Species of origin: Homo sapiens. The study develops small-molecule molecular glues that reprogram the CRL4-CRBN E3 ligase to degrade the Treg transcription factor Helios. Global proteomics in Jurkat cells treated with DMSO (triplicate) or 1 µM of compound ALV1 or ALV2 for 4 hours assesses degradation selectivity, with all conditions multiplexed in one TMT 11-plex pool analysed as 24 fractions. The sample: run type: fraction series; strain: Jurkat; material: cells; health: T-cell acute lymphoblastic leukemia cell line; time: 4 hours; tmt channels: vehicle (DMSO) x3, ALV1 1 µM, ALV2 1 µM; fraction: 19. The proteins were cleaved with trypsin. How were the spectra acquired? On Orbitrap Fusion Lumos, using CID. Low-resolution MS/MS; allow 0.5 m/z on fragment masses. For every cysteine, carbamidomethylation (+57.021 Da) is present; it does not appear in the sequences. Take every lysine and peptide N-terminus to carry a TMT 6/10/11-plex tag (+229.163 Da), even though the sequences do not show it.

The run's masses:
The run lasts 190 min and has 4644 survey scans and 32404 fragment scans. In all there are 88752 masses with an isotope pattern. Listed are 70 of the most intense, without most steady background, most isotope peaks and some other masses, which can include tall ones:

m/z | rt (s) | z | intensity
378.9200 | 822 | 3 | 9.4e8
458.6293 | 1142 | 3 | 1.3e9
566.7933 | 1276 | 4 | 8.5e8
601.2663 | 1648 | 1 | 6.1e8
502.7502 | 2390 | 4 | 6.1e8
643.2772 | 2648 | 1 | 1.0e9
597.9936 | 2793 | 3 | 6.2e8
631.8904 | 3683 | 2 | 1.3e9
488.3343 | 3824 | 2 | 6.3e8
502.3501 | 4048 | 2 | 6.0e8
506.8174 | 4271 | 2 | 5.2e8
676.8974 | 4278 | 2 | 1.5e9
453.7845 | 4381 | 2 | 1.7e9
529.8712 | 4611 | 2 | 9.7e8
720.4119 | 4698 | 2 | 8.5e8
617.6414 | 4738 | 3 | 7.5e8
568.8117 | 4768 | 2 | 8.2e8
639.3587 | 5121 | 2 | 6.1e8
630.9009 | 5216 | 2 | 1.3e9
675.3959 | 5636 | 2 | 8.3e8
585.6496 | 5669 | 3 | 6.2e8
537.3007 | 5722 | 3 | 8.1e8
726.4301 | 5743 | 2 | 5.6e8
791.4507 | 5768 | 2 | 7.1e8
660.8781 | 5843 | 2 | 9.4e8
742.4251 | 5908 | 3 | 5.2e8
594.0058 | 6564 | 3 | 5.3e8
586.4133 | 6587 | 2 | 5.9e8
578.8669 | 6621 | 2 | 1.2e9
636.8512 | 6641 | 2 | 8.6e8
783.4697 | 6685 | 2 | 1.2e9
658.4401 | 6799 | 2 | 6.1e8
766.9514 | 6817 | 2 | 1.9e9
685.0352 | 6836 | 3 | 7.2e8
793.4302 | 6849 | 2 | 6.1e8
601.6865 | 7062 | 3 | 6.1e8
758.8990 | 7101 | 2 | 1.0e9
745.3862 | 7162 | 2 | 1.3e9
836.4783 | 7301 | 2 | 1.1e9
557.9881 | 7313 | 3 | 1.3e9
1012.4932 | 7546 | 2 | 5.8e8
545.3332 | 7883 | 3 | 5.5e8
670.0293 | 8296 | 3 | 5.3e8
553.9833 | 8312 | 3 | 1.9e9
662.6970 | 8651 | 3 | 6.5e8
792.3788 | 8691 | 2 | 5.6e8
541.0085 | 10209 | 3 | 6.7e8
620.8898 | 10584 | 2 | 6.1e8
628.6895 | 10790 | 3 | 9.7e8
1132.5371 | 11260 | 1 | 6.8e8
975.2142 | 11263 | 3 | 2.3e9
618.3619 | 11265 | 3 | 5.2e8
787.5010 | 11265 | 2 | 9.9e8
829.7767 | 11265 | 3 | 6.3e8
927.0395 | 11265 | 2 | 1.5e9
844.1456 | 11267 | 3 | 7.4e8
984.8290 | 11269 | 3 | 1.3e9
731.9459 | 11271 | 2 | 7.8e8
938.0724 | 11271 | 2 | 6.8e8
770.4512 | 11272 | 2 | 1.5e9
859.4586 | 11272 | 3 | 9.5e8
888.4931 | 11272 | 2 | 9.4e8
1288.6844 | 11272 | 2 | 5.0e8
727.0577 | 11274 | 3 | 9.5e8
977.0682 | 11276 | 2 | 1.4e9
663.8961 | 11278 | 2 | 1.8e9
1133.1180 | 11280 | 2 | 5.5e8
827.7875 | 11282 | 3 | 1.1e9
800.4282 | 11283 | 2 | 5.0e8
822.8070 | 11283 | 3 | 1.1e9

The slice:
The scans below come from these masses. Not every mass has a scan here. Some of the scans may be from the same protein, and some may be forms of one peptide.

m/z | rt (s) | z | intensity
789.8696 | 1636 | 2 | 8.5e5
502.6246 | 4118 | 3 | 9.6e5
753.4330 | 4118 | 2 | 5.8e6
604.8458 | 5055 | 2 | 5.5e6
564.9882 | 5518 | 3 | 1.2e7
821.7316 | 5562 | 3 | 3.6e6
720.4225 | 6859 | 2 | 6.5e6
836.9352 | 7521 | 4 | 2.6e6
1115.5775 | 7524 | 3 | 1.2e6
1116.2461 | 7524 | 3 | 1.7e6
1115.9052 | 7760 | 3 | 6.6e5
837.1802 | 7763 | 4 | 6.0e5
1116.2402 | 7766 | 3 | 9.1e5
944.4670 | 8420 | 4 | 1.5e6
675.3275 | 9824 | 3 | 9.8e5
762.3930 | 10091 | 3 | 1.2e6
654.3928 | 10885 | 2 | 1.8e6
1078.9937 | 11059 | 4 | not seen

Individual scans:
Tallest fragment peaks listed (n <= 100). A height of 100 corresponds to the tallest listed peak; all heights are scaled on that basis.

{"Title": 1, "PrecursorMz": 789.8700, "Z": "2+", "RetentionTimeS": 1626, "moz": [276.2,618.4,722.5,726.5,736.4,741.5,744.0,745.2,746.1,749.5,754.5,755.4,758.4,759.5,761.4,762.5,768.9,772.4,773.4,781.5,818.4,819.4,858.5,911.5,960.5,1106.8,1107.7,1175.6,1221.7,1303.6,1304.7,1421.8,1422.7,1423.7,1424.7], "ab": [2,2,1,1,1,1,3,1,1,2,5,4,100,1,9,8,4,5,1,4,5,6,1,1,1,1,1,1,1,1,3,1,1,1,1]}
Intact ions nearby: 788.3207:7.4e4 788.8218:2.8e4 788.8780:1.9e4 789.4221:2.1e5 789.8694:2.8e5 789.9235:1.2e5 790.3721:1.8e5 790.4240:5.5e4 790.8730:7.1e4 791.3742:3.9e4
Marked peaks: -
Ranked matches: not identified

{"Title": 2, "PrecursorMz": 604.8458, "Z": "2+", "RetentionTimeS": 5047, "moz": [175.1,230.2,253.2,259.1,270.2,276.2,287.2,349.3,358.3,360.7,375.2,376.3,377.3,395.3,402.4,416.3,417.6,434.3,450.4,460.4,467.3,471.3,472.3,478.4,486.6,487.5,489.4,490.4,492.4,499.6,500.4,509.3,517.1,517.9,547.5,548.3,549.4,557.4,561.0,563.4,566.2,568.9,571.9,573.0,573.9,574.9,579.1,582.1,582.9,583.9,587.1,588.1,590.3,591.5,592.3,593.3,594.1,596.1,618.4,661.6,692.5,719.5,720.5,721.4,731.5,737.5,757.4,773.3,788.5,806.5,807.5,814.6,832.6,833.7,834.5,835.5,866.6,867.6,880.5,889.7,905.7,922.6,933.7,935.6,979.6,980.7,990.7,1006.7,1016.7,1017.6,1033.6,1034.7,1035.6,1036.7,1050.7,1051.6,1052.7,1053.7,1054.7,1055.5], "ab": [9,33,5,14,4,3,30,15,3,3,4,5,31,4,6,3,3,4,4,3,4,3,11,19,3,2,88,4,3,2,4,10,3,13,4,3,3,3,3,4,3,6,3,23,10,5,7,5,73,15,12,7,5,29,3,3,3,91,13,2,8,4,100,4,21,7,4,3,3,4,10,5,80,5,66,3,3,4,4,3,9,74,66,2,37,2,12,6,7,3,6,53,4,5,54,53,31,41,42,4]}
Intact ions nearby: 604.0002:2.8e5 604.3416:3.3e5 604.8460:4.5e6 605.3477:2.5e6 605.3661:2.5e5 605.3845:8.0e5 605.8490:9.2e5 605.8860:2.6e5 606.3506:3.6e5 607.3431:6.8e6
Marked peaks:
175.1  y1 +R
276.2  y2 +T
375.2  y3 +V
489.4  y4 +N
618.4  y5 +E
731.5  y6 +I
832.6  y7 +T
377.3  b1 +F
478.4  b2 +T
591.5  b3 +I
720.5  b4 +E
834.5  b5 +N
933.7  b6 +V
1034.7  b7 +T
259.1  y2-17
358.3  y3-17
471.3  y4-18
472.3  y4-17
814.6  y7-18
460.4  b2-18
1016.7  b7-18
349.3  a1
450.4  a2
563.4  a3
692.5  a4
806.5  a5
1006.7  a7
596.1  precursor-18^2
490.4  y4+i
592.3  b3+i
721.4  b4+i
833.7  y7+i
835.5  b5+i
1035.6  b7+i
Ranked matches:
  FTIENVTR [99%]

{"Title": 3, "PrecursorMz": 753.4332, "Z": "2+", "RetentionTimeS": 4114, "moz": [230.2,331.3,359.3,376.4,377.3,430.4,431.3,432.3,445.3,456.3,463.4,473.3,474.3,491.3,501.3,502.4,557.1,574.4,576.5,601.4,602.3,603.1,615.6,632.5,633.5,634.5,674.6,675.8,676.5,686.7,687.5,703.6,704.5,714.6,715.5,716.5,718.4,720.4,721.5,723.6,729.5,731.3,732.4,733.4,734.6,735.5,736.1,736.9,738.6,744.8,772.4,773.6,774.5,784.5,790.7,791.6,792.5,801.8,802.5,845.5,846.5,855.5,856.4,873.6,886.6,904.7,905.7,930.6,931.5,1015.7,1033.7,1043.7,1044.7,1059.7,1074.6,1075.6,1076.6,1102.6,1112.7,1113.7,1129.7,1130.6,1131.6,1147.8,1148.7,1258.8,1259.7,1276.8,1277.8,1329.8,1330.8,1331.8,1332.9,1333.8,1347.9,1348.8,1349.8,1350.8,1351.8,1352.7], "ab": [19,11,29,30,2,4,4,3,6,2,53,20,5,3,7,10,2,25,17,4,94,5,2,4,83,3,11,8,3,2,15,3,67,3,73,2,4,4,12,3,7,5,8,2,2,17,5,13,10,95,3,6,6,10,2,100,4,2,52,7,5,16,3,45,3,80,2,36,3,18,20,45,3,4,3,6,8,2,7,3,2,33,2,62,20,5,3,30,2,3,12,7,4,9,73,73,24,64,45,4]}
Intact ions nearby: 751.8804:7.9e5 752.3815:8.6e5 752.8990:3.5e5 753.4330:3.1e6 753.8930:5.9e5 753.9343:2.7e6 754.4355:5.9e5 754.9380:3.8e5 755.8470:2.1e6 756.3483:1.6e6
Marked peaks:
376.4  y1 +K
463.4  y2 +S
576.5  y3 +L
633.5  y4 +G
704.5  y5 +A
791.6  y6 +S
904.7  y7 +L
1033.7  y8 +E
1147.8  y9 +N
359.3  b1 +E
473.3  b2 +N
602.3  b3 +E
715.5  b4 +L
802.5  b5 +S
873.6  b6 +A
930.6  b7 +G
1043.7  b8 +L
1130.6  b9 +S
615.6  y4-18
773.6  y6-18
886.6  y7-18
1129.7  y9-18
456.3  b2-17
784.5  b5-18
855.5  b6-18
1112.7  b9-18
331.3  a1
574.4  a3
845.5  a6
1102.6  a9
687.5  a4 or y5-17
1015.7  y8-18 or a8
744.8  precursor-18^2
377.3  y1+i
474.3  b2+i
634.5  y4+i
716.5  b4+i
792.5  y6+i
905.7  y7+i
931.5  b7+i
1044.7  b8+i
1131.6  b9+i
1148.7  y9+i
Ranked matches:
  ENELSAGLSK [99%]

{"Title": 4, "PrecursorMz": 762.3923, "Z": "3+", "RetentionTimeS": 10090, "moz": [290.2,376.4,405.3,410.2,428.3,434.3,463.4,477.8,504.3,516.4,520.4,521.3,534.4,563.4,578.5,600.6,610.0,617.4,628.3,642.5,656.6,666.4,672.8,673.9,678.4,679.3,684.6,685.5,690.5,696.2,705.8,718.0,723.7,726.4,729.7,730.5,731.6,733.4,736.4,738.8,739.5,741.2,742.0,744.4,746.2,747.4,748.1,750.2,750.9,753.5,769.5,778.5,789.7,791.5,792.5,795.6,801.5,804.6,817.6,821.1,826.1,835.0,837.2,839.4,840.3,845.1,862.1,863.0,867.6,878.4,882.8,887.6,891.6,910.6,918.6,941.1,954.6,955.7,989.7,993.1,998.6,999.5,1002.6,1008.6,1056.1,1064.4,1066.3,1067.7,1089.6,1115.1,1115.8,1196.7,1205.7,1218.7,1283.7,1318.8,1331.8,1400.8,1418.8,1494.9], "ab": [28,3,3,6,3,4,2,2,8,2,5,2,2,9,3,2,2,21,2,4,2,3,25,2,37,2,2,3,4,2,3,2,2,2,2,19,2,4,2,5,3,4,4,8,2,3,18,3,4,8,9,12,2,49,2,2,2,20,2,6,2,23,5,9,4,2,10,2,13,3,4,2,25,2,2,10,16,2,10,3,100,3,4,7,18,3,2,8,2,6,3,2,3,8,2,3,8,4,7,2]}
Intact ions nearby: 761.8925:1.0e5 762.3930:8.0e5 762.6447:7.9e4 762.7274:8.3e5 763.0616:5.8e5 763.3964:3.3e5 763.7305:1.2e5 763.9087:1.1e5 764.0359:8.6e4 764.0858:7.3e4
Marked peaks:
290.2  y2 +DR
405.3  y3 +D
504.3  y4 +V
617.4  y5 +I
730.5  y6 +L
867.6  y7 +H
434.3  y7^2
954.6  y8 +S
477.8  y8^2
1067.7  y9 +L
534.4  y9^2
1196.7  y10 +E
1283.7  y11 +S
642.5  y11^2
1494.9  y13 +PN
748.1  y13^2
804.6  y14^2 +I
862.1  y15^2 +D
993.1  y17^2 +FD
563.4  b3 +AFD
678.4  b4 +D
791.5  b5 +I
1002.6  b7 +PN
1089.6  b8 +S
1218.7  b9 +E
610.0  b9^2
1331.8  b10 +L
666.4  b10^2
1418.8  b11 +S
778.5  b12^2 +H
835.0  b13^2 +L
891.6  b14^2 +I
941.1  b15^2 +V
998.6  b16^2 +D
1056.1  b17^2 +D
1400.8  b11-18
769.5  b12-18^2
989.7  b16-18^2
679.3  b4+i
731.6  y6+i
792.5  b5+i
955.7  y8+i
Ranked matches:
  AFDDIPNSELSHLIVDDR [99%]

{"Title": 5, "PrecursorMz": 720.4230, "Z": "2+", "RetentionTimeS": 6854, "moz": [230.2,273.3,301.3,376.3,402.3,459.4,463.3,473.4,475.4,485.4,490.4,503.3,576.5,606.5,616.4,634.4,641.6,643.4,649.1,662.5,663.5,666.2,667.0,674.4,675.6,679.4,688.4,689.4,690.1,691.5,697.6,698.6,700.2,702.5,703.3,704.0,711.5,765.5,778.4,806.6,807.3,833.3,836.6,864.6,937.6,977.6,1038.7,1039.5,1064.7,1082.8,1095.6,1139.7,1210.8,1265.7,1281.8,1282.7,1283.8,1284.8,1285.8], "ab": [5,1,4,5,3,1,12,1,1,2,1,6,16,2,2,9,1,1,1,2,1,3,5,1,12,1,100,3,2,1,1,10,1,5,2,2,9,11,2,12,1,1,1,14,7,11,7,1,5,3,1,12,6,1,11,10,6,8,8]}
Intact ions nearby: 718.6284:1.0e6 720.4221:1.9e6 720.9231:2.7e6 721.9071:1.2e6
Marked peaks:
376.3  y1 +K
463.3  y2 +S
576.5  y3 +L
675.6  y4 +V
806.6  y5 +M
937.6  y6 +M
1038.7  y7 +T
1139.7  y8 +T
301.3  b1 +A
402.3  b2 +T
503.3  b3 +T
634.4  b4 +M
765.5  b5 +M
864.6  b6 +V
977.6  b7 +L
1064.7  b8 +S
711.5  precursor-18^2
1039.5  y7+i
Ranked matches:
  ATTMMVLSK [99%]

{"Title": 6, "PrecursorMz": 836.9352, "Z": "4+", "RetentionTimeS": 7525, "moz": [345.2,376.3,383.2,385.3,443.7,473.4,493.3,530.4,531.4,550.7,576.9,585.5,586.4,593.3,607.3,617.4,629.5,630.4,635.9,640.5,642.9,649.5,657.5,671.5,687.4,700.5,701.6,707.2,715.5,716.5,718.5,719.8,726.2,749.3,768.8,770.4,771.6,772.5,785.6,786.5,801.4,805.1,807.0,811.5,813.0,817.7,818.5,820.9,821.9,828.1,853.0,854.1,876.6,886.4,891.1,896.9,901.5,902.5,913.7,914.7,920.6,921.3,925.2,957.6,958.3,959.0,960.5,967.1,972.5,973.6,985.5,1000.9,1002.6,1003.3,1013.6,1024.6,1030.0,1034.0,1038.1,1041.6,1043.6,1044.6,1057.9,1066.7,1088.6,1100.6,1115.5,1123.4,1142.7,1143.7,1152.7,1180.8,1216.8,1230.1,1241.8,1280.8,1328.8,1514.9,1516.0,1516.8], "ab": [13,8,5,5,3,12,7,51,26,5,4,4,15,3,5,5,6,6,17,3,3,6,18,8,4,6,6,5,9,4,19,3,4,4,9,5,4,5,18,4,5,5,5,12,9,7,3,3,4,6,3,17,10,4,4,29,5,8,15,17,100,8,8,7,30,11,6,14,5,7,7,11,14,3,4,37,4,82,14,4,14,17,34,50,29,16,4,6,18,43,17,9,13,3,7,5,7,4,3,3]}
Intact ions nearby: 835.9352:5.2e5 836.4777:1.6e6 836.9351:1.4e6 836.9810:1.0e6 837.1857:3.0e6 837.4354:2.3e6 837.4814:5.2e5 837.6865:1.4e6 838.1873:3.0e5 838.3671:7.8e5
Marked peaks:
345.2  y3 +VAR
473.4  y4 +Q
586.4  y5 +L
657.5  y6 +A
785.6  y7 +Q
913.7  y8 +Q
1041.6  y9 +Q
853.0  y15^2
967.1  y17^2 +DL
1002.6  y18^2 +A
1038.1  y19^2 +A
1066.7  y20^2 +G
1123.4  y21^2 +I
1180.8  y22^2 +D
876.6  y25^3 +PAV
1514.9  y29^2
617.4  b4
718.5  b5 +T
886.4  b7 +PA
985.5  b8 +V
1100.6  b9 +D
635.9  b11^2 +IG
671.5  b12^2 +A
925.2  b17^2
1024.6  b19^2 +AQ
1088.6  b20^2 +Q
1216.8  b22^2 +QQ
640.5  y6-17
700.5  b5-18
1143.7  b21-18^2
957.6  a8
1152.7  b21^2 or y10-17
786.5  y7+i
Ranked matches:
  SNGETPAVDIGAADLAHAQQQQQQALQVAR [99%]

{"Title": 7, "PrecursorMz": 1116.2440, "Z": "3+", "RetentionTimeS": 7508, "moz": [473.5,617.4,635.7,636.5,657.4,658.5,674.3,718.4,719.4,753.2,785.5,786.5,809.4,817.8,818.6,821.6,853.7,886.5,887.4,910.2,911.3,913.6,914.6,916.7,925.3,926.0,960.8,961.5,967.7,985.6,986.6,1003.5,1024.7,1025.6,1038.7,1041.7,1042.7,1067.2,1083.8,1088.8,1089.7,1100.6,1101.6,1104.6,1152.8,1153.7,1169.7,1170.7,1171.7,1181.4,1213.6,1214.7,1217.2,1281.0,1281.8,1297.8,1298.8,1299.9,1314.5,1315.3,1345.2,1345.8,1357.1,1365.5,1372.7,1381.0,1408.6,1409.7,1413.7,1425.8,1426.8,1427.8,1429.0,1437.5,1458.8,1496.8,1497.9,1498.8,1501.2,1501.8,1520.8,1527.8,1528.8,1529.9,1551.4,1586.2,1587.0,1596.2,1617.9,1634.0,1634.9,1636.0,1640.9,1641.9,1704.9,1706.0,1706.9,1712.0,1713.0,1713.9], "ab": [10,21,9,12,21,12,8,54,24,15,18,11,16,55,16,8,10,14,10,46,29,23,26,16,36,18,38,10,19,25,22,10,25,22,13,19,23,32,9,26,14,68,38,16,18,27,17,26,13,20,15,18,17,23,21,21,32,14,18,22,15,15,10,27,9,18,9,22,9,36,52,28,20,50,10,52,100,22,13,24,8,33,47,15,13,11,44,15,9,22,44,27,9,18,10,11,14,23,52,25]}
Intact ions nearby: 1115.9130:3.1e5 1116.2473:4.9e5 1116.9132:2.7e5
Marked peaks:
473.5  y4
657.4  y6 +AL
785.5  y7 +Q
913.6  y8 +Q
1042.7  y9 +Q[+0.9840]
1170.7  y10 +Q
1298.8  y11 +Q
1426.8  y12 +Q
1497.9  y13 +A
1634.9  y14 +H
1706.0  y15 +A
853.7  y15^2
910.2  y16^2 +L
967.7  y17^2 +D
1038.7  y19^2 +AA
1067.2  y20^2 +G
1181.4  y22^2 +DI
1365.5  y26^2
617.4  b4
718.4  b5 +T
886.5  b7 +PA
985.6  b8 +V
1100.6  b9 +D
1213.6  b10 +I
1527.8  b14
1640.9  b15 +L
1712.0  b16 +A
925.3  b17^2 +H
960.8  b18^2 +A
1024.7  b19^2 +Q
1088.8  b20^2 +Q
1152.8  b21^2 +Q
1217.2  b22^2 +Q[+0.9840]
1345.2  b24^2 +QQ
1381.0  b25^2 +A
1437.5  b26^2 +L
1153.7  y10-17
1409.7  y12-17
1617.9  y14-17
719.4  b5+i
786.5  y7+i
887.4  b7+i
1101.6  b9+i
1171.7  y10+i
1299.9  y11+i
1427.8  y12+i
1498.8  y13+i
1636.0  y14+i
1706.9  y15+i
Ranked matches:
  SNGETPAVDIGAADLAHAQQQQ[+0.9840]QQALQVAR selected as M+1 [35%]
  SNGETPAVDIGAADLAHAQQQQQ[+0.9840]QALQVAR selected as M+1 [25%]
  SNGETPAVDIGAADLAHAQQQQQQ[+0.9840]ALQVAR selected as M+1 [10%]
  SNGETPAVDIGAADLAHAQQQ[+0.9840]QQQALQVAR selected as M+1 [10%]

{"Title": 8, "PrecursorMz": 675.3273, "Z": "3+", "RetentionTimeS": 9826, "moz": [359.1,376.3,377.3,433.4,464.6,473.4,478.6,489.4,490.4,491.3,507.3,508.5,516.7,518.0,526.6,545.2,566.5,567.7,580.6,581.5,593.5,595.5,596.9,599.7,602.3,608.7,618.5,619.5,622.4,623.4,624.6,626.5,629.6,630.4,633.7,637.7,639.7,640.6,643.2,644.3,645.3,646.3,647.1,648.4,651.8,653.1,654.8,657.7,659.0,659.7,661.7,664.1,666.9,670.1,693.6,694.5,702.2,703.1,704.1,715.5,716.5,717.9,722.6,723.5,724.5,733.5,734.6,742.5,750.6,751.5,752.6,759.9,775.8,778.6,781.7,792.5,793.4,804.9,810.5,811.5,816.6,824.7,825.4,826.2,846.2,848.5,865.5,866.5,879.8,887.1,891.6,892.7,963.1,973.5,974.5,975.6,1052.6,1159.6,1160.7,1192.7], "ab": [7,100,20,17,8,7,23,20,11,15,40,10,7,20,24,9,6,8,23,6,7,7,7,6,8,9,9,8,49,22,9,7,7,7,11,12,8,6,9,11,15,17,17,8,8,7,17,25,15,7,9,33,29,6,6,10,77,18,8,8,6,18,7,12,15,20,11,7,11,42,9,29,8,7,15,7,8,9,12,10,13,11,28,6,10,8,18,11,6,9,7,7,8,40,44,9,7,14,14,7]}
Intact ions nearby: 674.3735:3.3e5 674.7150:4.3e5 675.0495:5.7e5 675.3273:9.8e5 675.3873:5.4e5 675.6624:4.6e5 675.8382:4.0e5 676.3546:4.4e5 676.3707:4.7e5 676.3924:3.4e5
Marked peaks:
376.3  y1 +K
507.3  y2 +M
622.4  y3 +D
751.5  y4 +E
865.5  y5 +N
433.4  y5^2
526.6  y6^2 +W
715.5  y9^2 +QSY
595.5  b3 +SMF
723.5  b4 +Q
810.5  b5 +S
973.5  b6 +Y
1159.6  b7 +W
580.6  b7^2
702.2  b9^2 +NE
733.5  y4-18
848.5  y5-17
792.5  b5-18
377.3  y1+i
508.5  y2+i
623.4  y3+i
734.6  y4-18+i
752.6  y4+i
866.5  y5+i
Ranked matches:
  SMFQSYWNEDMK [99%]

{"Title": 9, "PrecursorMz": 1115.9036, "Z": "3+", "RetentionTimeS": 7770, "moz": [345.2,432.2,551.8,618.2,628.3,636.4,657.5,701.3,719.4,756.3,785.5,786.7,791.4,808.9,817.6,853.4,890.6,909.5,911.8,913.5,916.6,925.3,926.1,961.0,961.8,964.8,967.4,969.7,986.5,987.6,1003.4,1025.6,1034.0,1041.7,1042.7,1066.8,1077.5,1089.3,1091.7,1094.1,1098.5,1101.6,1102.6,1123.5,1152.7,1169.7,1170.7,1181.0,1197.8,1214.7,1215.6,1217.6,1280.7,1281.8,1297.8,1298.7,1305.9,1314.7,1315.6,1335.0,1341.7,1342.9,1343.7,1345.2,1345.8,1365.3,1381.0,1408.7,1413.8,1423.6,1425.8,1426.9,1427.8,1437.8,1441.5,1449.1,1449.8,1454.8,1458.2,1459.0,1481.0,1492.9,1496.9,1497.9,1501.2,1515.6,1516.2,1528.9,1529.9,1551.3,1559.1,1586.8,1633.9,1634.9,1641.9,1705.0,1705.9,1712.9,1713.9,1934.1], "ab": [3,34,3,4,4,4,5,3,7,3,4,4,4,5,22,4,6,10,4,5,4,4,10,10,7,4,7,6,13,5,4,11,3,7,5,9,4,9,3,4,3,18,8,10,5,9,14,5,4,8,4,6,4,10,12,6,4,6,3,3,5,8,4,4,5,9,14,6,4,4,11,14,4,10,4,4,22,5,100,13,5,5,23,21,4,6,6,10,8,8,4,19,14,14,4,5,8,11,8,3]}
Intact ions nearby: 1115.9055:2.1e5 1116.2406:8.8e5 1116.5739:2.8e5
Against scan 6, this peptide measures about 0.98 Da heavier. Shared peaks include scan 6's y3, y6, y7, y8, y9, y20^2 and y21^2.
Marked peaks:
345.2  y3 +VAR
657.5  y6 +ALQ
785.5  y7 +Q
913.5  y8 +Q
1041.7  y9 +Q
1169.7  y10 +Q
1297.8  y11 +Q
1425.8  y12 +Q
1496.9  y13 +A
1633.9  y14 +H
817.6  y14^2
1705.0  y15 +A
909.5  y16^2 +L
1066.8  y20^2
1123.5  y21^2 +I
1458.2  y28^2
432.2  b2 +SN[+0.9840]
719.4  b5 +GET
986.5  b8 +PAV
1101.6  b9 +D
1214.7  b10 +I
1413.8  b13 +GAA
1528.9  b14 +D
1641.9  b15 +L
1712.9  b16 +A
961.0  b18^2 +HA
1089.3  b20^2 +QQ
1345.2  b24^2
1381.0  b25^2 +A
1280.7  y11-17
1408.7  y12-17
701.3  b5-18
987.6  b8+i
1042.7  y9+i
1102.6  b9+i
1215.6  b10+i
1298.7  y11+i
1497.9  y13+i
1529.9  b14+i
1634.9  y14+i
1713.9  b16+i
Ranked matches:
  SN[+0.9840]GETPAVDIGAADLAHAQQQQQQALQVAR [95%]

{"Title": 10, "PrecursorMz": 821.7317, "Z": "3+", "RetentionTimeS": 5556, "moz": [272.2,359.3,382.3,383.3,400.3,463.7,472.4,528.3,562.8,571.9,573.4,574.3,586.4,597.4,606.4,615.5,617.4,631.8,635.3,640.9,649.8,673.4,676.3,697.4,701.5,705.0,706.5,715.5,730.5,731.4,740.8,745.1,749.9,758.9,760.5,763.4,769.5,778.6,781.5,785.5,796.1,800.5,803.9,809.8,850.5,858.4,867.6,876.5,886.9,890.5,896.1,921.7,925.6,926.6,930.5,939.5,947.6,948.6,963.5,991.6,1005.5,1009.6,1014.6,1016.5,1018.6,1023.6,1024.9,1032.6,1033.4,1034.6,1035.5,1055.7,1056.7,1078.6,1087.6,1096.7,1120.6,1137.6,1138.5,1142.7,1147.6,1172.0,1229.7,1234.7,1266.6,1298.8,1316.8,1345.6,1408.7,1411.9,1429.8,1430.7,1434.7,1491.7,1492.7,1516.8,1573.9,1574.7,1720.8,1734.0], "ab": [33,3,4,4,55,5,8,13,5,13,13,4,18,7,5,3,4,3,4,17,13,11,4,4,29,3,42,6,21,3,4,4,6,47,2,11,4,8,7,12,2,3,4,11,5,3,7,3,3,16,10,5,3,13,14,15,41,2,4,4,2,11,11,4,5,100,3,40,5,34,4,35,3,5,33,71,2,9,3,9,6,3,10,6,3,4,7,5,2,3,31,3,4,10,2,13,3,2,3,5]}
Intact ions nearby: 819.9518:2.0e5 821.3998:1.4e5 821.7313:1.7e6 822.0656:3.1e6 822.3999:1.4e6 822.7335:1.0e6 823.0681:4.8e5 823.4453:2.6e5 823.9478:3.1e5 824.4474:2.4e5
Marked peaks:
272.2  y2 +PR
400.3  y3 +Q
586.4  y4 +W
673.4  y5 +S
730.5  y6 +G
890.5  y7 +C
947.6  y8 +G
1034.6  y9 +S
1147.6  y10 +L
1234.7  y11 +S
1408.7  y13 +SS
705.0  y13^2
769.5  y14^2 +E
359.3  b1 +E
472.4  b2 +L
573.4  b3 +T
701.5  b4 +Q
926.6  b7 +GPA
1055.7  b8 +E
528.3  b8^2
1142.7  b9 +S
571.9  b9^2
1229.7  b10 +S
615.5  b10^2
1316.8  b11 +S
1429.8  b12 +L
715.5  b12^2
1516.8  b13 +S
758.9  b13^2
1573.9  b14 +G
1734.0  b15 +C
867.6  b15^2
896.1  b16^2 +G
939.5  b17^2 +S
1032.6  b18^2 +W
1096.7  b19^2 +Q
383.3  y3-17
1016.5  y9-18
606.4  b10-18^2
1298.8  b11-18
649.8  b11-18^2
706.5  b12-18^2
749.9  b13-18^2
1023.6  b18-18^2
1087.6  b19-18^2
930.5  y8-17 or b17-18^2
731.4  y6+i
948.6  y8+i
1035.5  y9+i
1056.7  b8+i
1430.7  b12+i
1574.7  b14+i
Ranked matches:
  ELTQGPAESSSLSGCGSWQPR [99%]

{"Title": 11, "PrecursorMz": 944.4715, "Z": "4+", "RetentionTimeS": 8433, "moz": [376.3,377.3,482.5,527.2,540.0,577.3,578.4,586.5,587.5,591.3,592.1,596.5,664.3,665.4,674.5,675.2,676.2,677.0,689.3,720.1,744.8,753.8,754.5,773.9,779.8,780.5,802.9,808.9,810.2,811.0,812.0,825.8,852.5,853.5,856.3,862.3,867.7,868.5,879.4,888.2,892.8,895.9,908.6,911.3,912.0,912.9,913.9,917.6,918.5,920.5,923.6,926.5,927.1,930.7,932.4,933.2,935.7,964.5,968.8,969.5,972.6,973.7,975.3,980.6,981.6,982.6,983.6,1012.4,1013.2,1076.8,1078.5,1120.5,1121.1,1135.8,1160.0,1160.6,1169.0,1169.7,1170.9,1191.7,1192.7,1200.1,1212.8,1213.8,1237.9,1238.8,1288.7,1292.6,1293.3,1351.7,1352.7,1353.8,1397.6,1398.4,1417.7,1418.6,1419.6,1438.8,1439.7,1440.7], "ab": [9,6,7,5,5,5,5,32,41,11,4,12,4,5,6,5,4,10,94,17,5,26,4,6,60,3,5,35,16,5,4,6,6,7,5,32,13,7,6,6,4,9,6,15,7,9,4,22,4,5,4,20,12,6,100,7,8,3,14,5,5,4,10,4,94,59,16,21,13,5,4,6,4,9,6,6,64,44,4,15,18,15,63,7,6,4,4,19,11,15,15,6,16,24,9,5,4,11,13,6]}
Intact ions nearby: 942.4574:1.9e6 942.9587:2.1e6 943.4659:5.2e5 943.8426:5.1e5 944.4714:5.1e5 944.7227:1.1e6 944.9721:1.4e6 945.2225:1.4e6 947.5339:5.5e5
Marked peaks:
376.3  y1 +K
754.5  y4 +HLQ
689.3  y11^2
1169.0  y20^2
779.8  y20^3
1212.8  y21^2 +S
808.9  y21^3
1292.6  y22^2 +C
862.3  y22^3
1397.6  y24^2 +PL
932.4  y24^3
975.3  y25^3 +E
577.3  b3 +SPY
664.3  b4 +S
852.5  b6 +ST
981.6  b7 +E
1191.7  b9 +PL
596.5  b9^2
1351.7  b10 +C
1438.8  b11 +S
720.1  b11^2
982.6  b7+i
1352.7  b10+i
Ranked matches:
  SPYSSTEPLCSPSESDSDLEPVGAGIQ[+0.9840]HLQK [60%]
  SPYSSTEPLCSPSESDSDLEPVGAGIQHLQ[+0.9840]K [15%]
  SPYSSTEPLCSPSESDSDLEPVGAGIQHLQK selected as M+1 [15%]

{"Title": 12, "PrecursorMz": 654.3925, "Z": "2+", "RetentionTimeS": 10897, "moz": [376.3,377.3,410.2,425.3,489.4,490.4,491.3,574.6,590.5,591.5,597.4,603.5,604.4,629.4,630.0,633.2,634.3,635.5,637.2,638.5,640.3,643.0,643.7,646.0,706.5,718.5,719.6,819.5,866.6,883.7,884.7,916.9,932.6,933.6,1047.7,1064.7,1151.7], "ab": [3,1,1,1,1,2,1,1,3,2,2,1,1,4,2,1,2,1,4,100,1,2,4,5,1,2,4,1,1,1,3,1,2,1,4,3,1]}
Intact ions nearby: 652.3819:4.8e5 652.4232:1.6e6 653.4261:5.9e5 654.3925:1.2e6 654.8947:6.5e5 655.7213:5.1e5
Marked peaks: -
Ranked matches: no confident match

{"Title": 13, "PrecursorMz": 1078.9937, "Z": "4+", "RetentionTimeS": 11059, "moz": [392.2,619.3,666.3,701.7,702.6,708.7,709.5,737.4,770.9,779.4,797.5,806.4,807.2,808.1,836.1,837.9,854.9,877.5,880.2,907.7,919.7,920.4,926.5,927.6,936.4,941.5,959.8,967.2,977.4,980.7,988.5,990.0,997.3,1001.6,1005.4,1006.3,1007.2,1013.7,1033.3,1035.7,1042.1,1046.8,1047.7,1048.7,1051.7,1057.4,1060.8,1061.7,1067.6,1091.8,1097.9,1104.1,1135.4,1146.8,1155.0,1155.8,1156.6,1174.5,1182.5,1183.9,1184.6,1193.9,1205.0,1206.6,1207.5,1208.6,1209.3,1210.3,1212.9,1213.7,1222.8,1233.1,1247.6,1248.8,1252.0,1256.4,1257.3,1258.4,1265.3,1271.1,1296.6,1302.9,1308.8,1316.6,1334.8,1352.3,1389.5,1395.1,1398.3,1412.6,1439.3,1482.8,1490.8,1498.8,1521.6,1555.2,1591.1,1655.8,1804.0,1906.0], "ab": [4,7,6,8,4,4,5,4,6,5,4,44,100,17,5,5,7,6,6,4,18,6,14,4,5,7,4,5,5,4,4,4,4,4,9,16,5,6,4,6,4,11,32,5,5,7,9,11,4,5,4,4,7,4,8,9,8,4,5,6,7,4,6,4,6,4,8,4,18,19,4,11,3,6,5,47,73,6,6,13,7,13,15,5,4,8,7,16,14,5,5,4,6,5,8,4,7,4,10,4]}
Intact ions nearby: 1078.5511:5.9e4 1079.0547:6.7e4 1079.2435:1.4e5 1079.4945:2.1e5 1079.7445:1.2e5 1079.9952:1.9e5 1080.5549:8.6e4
Marked peaks:
392.2  y3 +QMN
619.3  y6 +GGI
877.5  y8 +EE
1006.3  y9 +E
1135.4  y10 +E
1206.6  y11 +A
701.7  b10^2
1498.8  b11 +P
806.4  b12^2 +L
1005.4  b16^2
1212.9  b20^2
1256.4  b21^2 +S
1316.6  y12-18
1007.2  y9+i
Ranked matches:
  TLFCTEVLHAPLPQGDGNEDSPGQGEQAEEEEGGIQMN [90%]

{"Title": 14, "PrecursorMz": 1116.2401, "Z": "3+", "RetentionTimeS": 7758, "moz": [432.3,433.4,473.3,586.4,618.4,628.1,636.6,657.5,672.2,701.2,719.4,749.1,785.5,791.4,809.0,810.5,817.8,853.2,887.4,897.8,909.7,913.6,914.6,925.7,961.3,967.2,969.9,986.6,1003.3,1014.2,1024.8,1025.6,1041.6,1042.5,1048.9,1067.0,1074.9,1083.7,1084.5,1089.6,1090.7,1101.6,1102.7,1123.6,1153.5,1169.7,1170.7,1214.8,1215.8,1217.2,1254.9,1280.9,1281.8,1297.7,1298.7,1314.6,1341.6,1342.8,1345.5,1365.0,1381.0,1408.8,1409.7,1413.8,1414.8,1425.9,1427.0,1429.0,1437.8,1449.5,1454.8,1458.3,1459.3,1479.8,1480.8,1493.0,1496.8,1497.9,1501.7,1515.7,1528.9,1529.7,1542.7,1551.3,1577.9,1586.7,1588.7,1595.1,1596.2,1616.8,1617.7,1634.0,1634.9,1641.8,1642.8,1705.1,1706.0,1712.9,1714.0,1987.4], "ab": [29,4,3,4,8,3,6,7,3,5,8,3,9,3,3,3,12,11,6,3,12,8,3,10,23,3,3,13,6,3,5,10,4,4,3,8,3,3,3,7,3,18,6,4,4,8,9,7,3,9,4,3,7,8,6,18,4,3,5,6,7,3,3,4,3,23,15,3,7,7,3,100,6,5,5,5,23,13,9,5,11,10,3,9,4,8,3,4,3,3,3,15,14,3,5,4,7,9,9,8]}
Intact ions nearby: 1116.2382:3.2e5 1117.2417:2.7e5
Marked peaks:
473.3  y4
586.4  y5 +L
657.5  y6 +A
785.5  y7 +Q
913.6  y8 +Q
1041.6  y9 +Q
1169.7  y10 +Q
1297.7  y11 +Q
1425.9  y12 +Q
1496.8  y13 +A
1634.0  y14 +H
817.8  y14^2
1705.1  y15 +A
853.2  y15^2
909.7  y16^2 +L
967.2  y17^2 +D
1314.6  y25^2
1365.0  y26^2 +T
432.3  b2 +SN[+0.9840]
618.4  b4 +GE
719.4  b5 +T
887.4  b7 +PA
986.6  b8 +V
1101.6  b9 +D
1214.8  b10 +I
1342.8  b12 +GA
1413.8  b13 +A
1528.9  b14 +D
1712.9  b16 +LA
925.7  b17^2 +H
961.3  b18^2 +A
1217.2  b22^2
1501.7  b27^2
1551.3  b28^2 +V
1408.8  y12-17
1479.8  y13-17
1083.7  b9-18
433.4  b2+i
914.6  y8+i
1102.7  b9+i
1215.8  b10+i
1298.7  y11+i
1414.8  b13+i
1427.0  y12+i
1480.8  y13-17+i
1497.9  y13+i
1529.7  b14+i
1634.9  y14+i
1714.0  b16+i
Ranked matches:
  SN[+0.9840]GETPAVDIGAADLAHAQQQQQQALQVAR selected as M+1 [90%]

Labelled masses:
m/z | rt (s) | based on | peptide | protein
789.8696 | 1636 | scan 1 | unknown | -
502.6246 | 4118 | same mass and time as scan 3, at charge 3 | ENELSAGLSK | GMNN
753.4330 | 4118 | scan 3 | ENELSAGLSK | GMNN
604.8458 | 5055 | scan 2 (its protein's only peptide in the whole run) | FTIENVTR | PNO1 (rests on one peptide)
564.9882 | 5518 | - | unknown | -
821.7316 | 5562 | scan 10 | ELTQGPAESSSLSGCGSWQPR | FLCN
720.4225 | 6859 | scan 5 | ATTMMVLSK | NARS2
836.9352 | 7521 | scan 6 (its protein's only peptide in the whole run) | SNGETPAVDIGAADLAHAQQQQQQALQVAR | FOXP1 (rests on one peptide)
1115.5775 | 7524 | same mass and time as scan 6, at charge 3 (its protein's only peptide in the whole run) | SNGETPAVDIGAADLAHAQQQQQQALQVAR | FOXP1 (rests on one peptide)
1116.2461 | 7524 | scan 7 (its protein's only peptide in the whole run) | SNGETPAVDIGAADLAHAQQQQ[+0.9840]QQALQVAR selected as M+1 (uncertain) | FOXP1 (rests on one peptide)
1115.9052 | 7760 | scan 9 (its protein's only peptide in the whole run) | SN[+0.9840]GETPAVDIGAADLAHAQQQQQQALQVAR | FOXP1 (rests on one peptide)
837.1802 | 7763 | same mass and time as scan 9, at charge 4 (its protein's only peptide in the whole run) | SN[+0.9840]GETPAVDIGAADLAHAQQQQQQALQVAR | FOXP1 (rests on one peptide)
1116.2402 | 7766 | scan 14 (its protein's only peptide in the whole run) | SN[+0.9840]GETPAVDIGAADLAHAQQQQQQALQVAR selected as M+1 | FOXP1 (rests on one peptide)
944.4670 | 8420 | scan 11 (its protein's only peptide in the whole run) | SPYSSTEPLCSPSESDSDLEPVGAGIQ[+0.9840]HLQK (uncertain) | PIMREG (rests on one peptide)
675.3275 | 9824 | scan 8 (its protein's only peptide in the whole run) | SMFQSYWNEDMK | RCBTB1 (rests on one peptide)
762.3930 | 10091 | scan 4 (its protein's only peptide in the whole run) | AFDDIPNSELSHLIVDDR | CHST12 (rests on one peptide)
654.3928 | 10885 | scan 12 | unknown | -
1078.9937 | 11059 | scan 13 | TLFCTEVLHAPLPQGDGNEDSPGQGEQAEEEEGGIQMN | FLCN

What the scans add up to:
- Scans 10 and 13: 2 peptides of Folliculin (FLCN, Q8NFG4). These scans cover residues 18-55 and 321-341 of its 579 residues.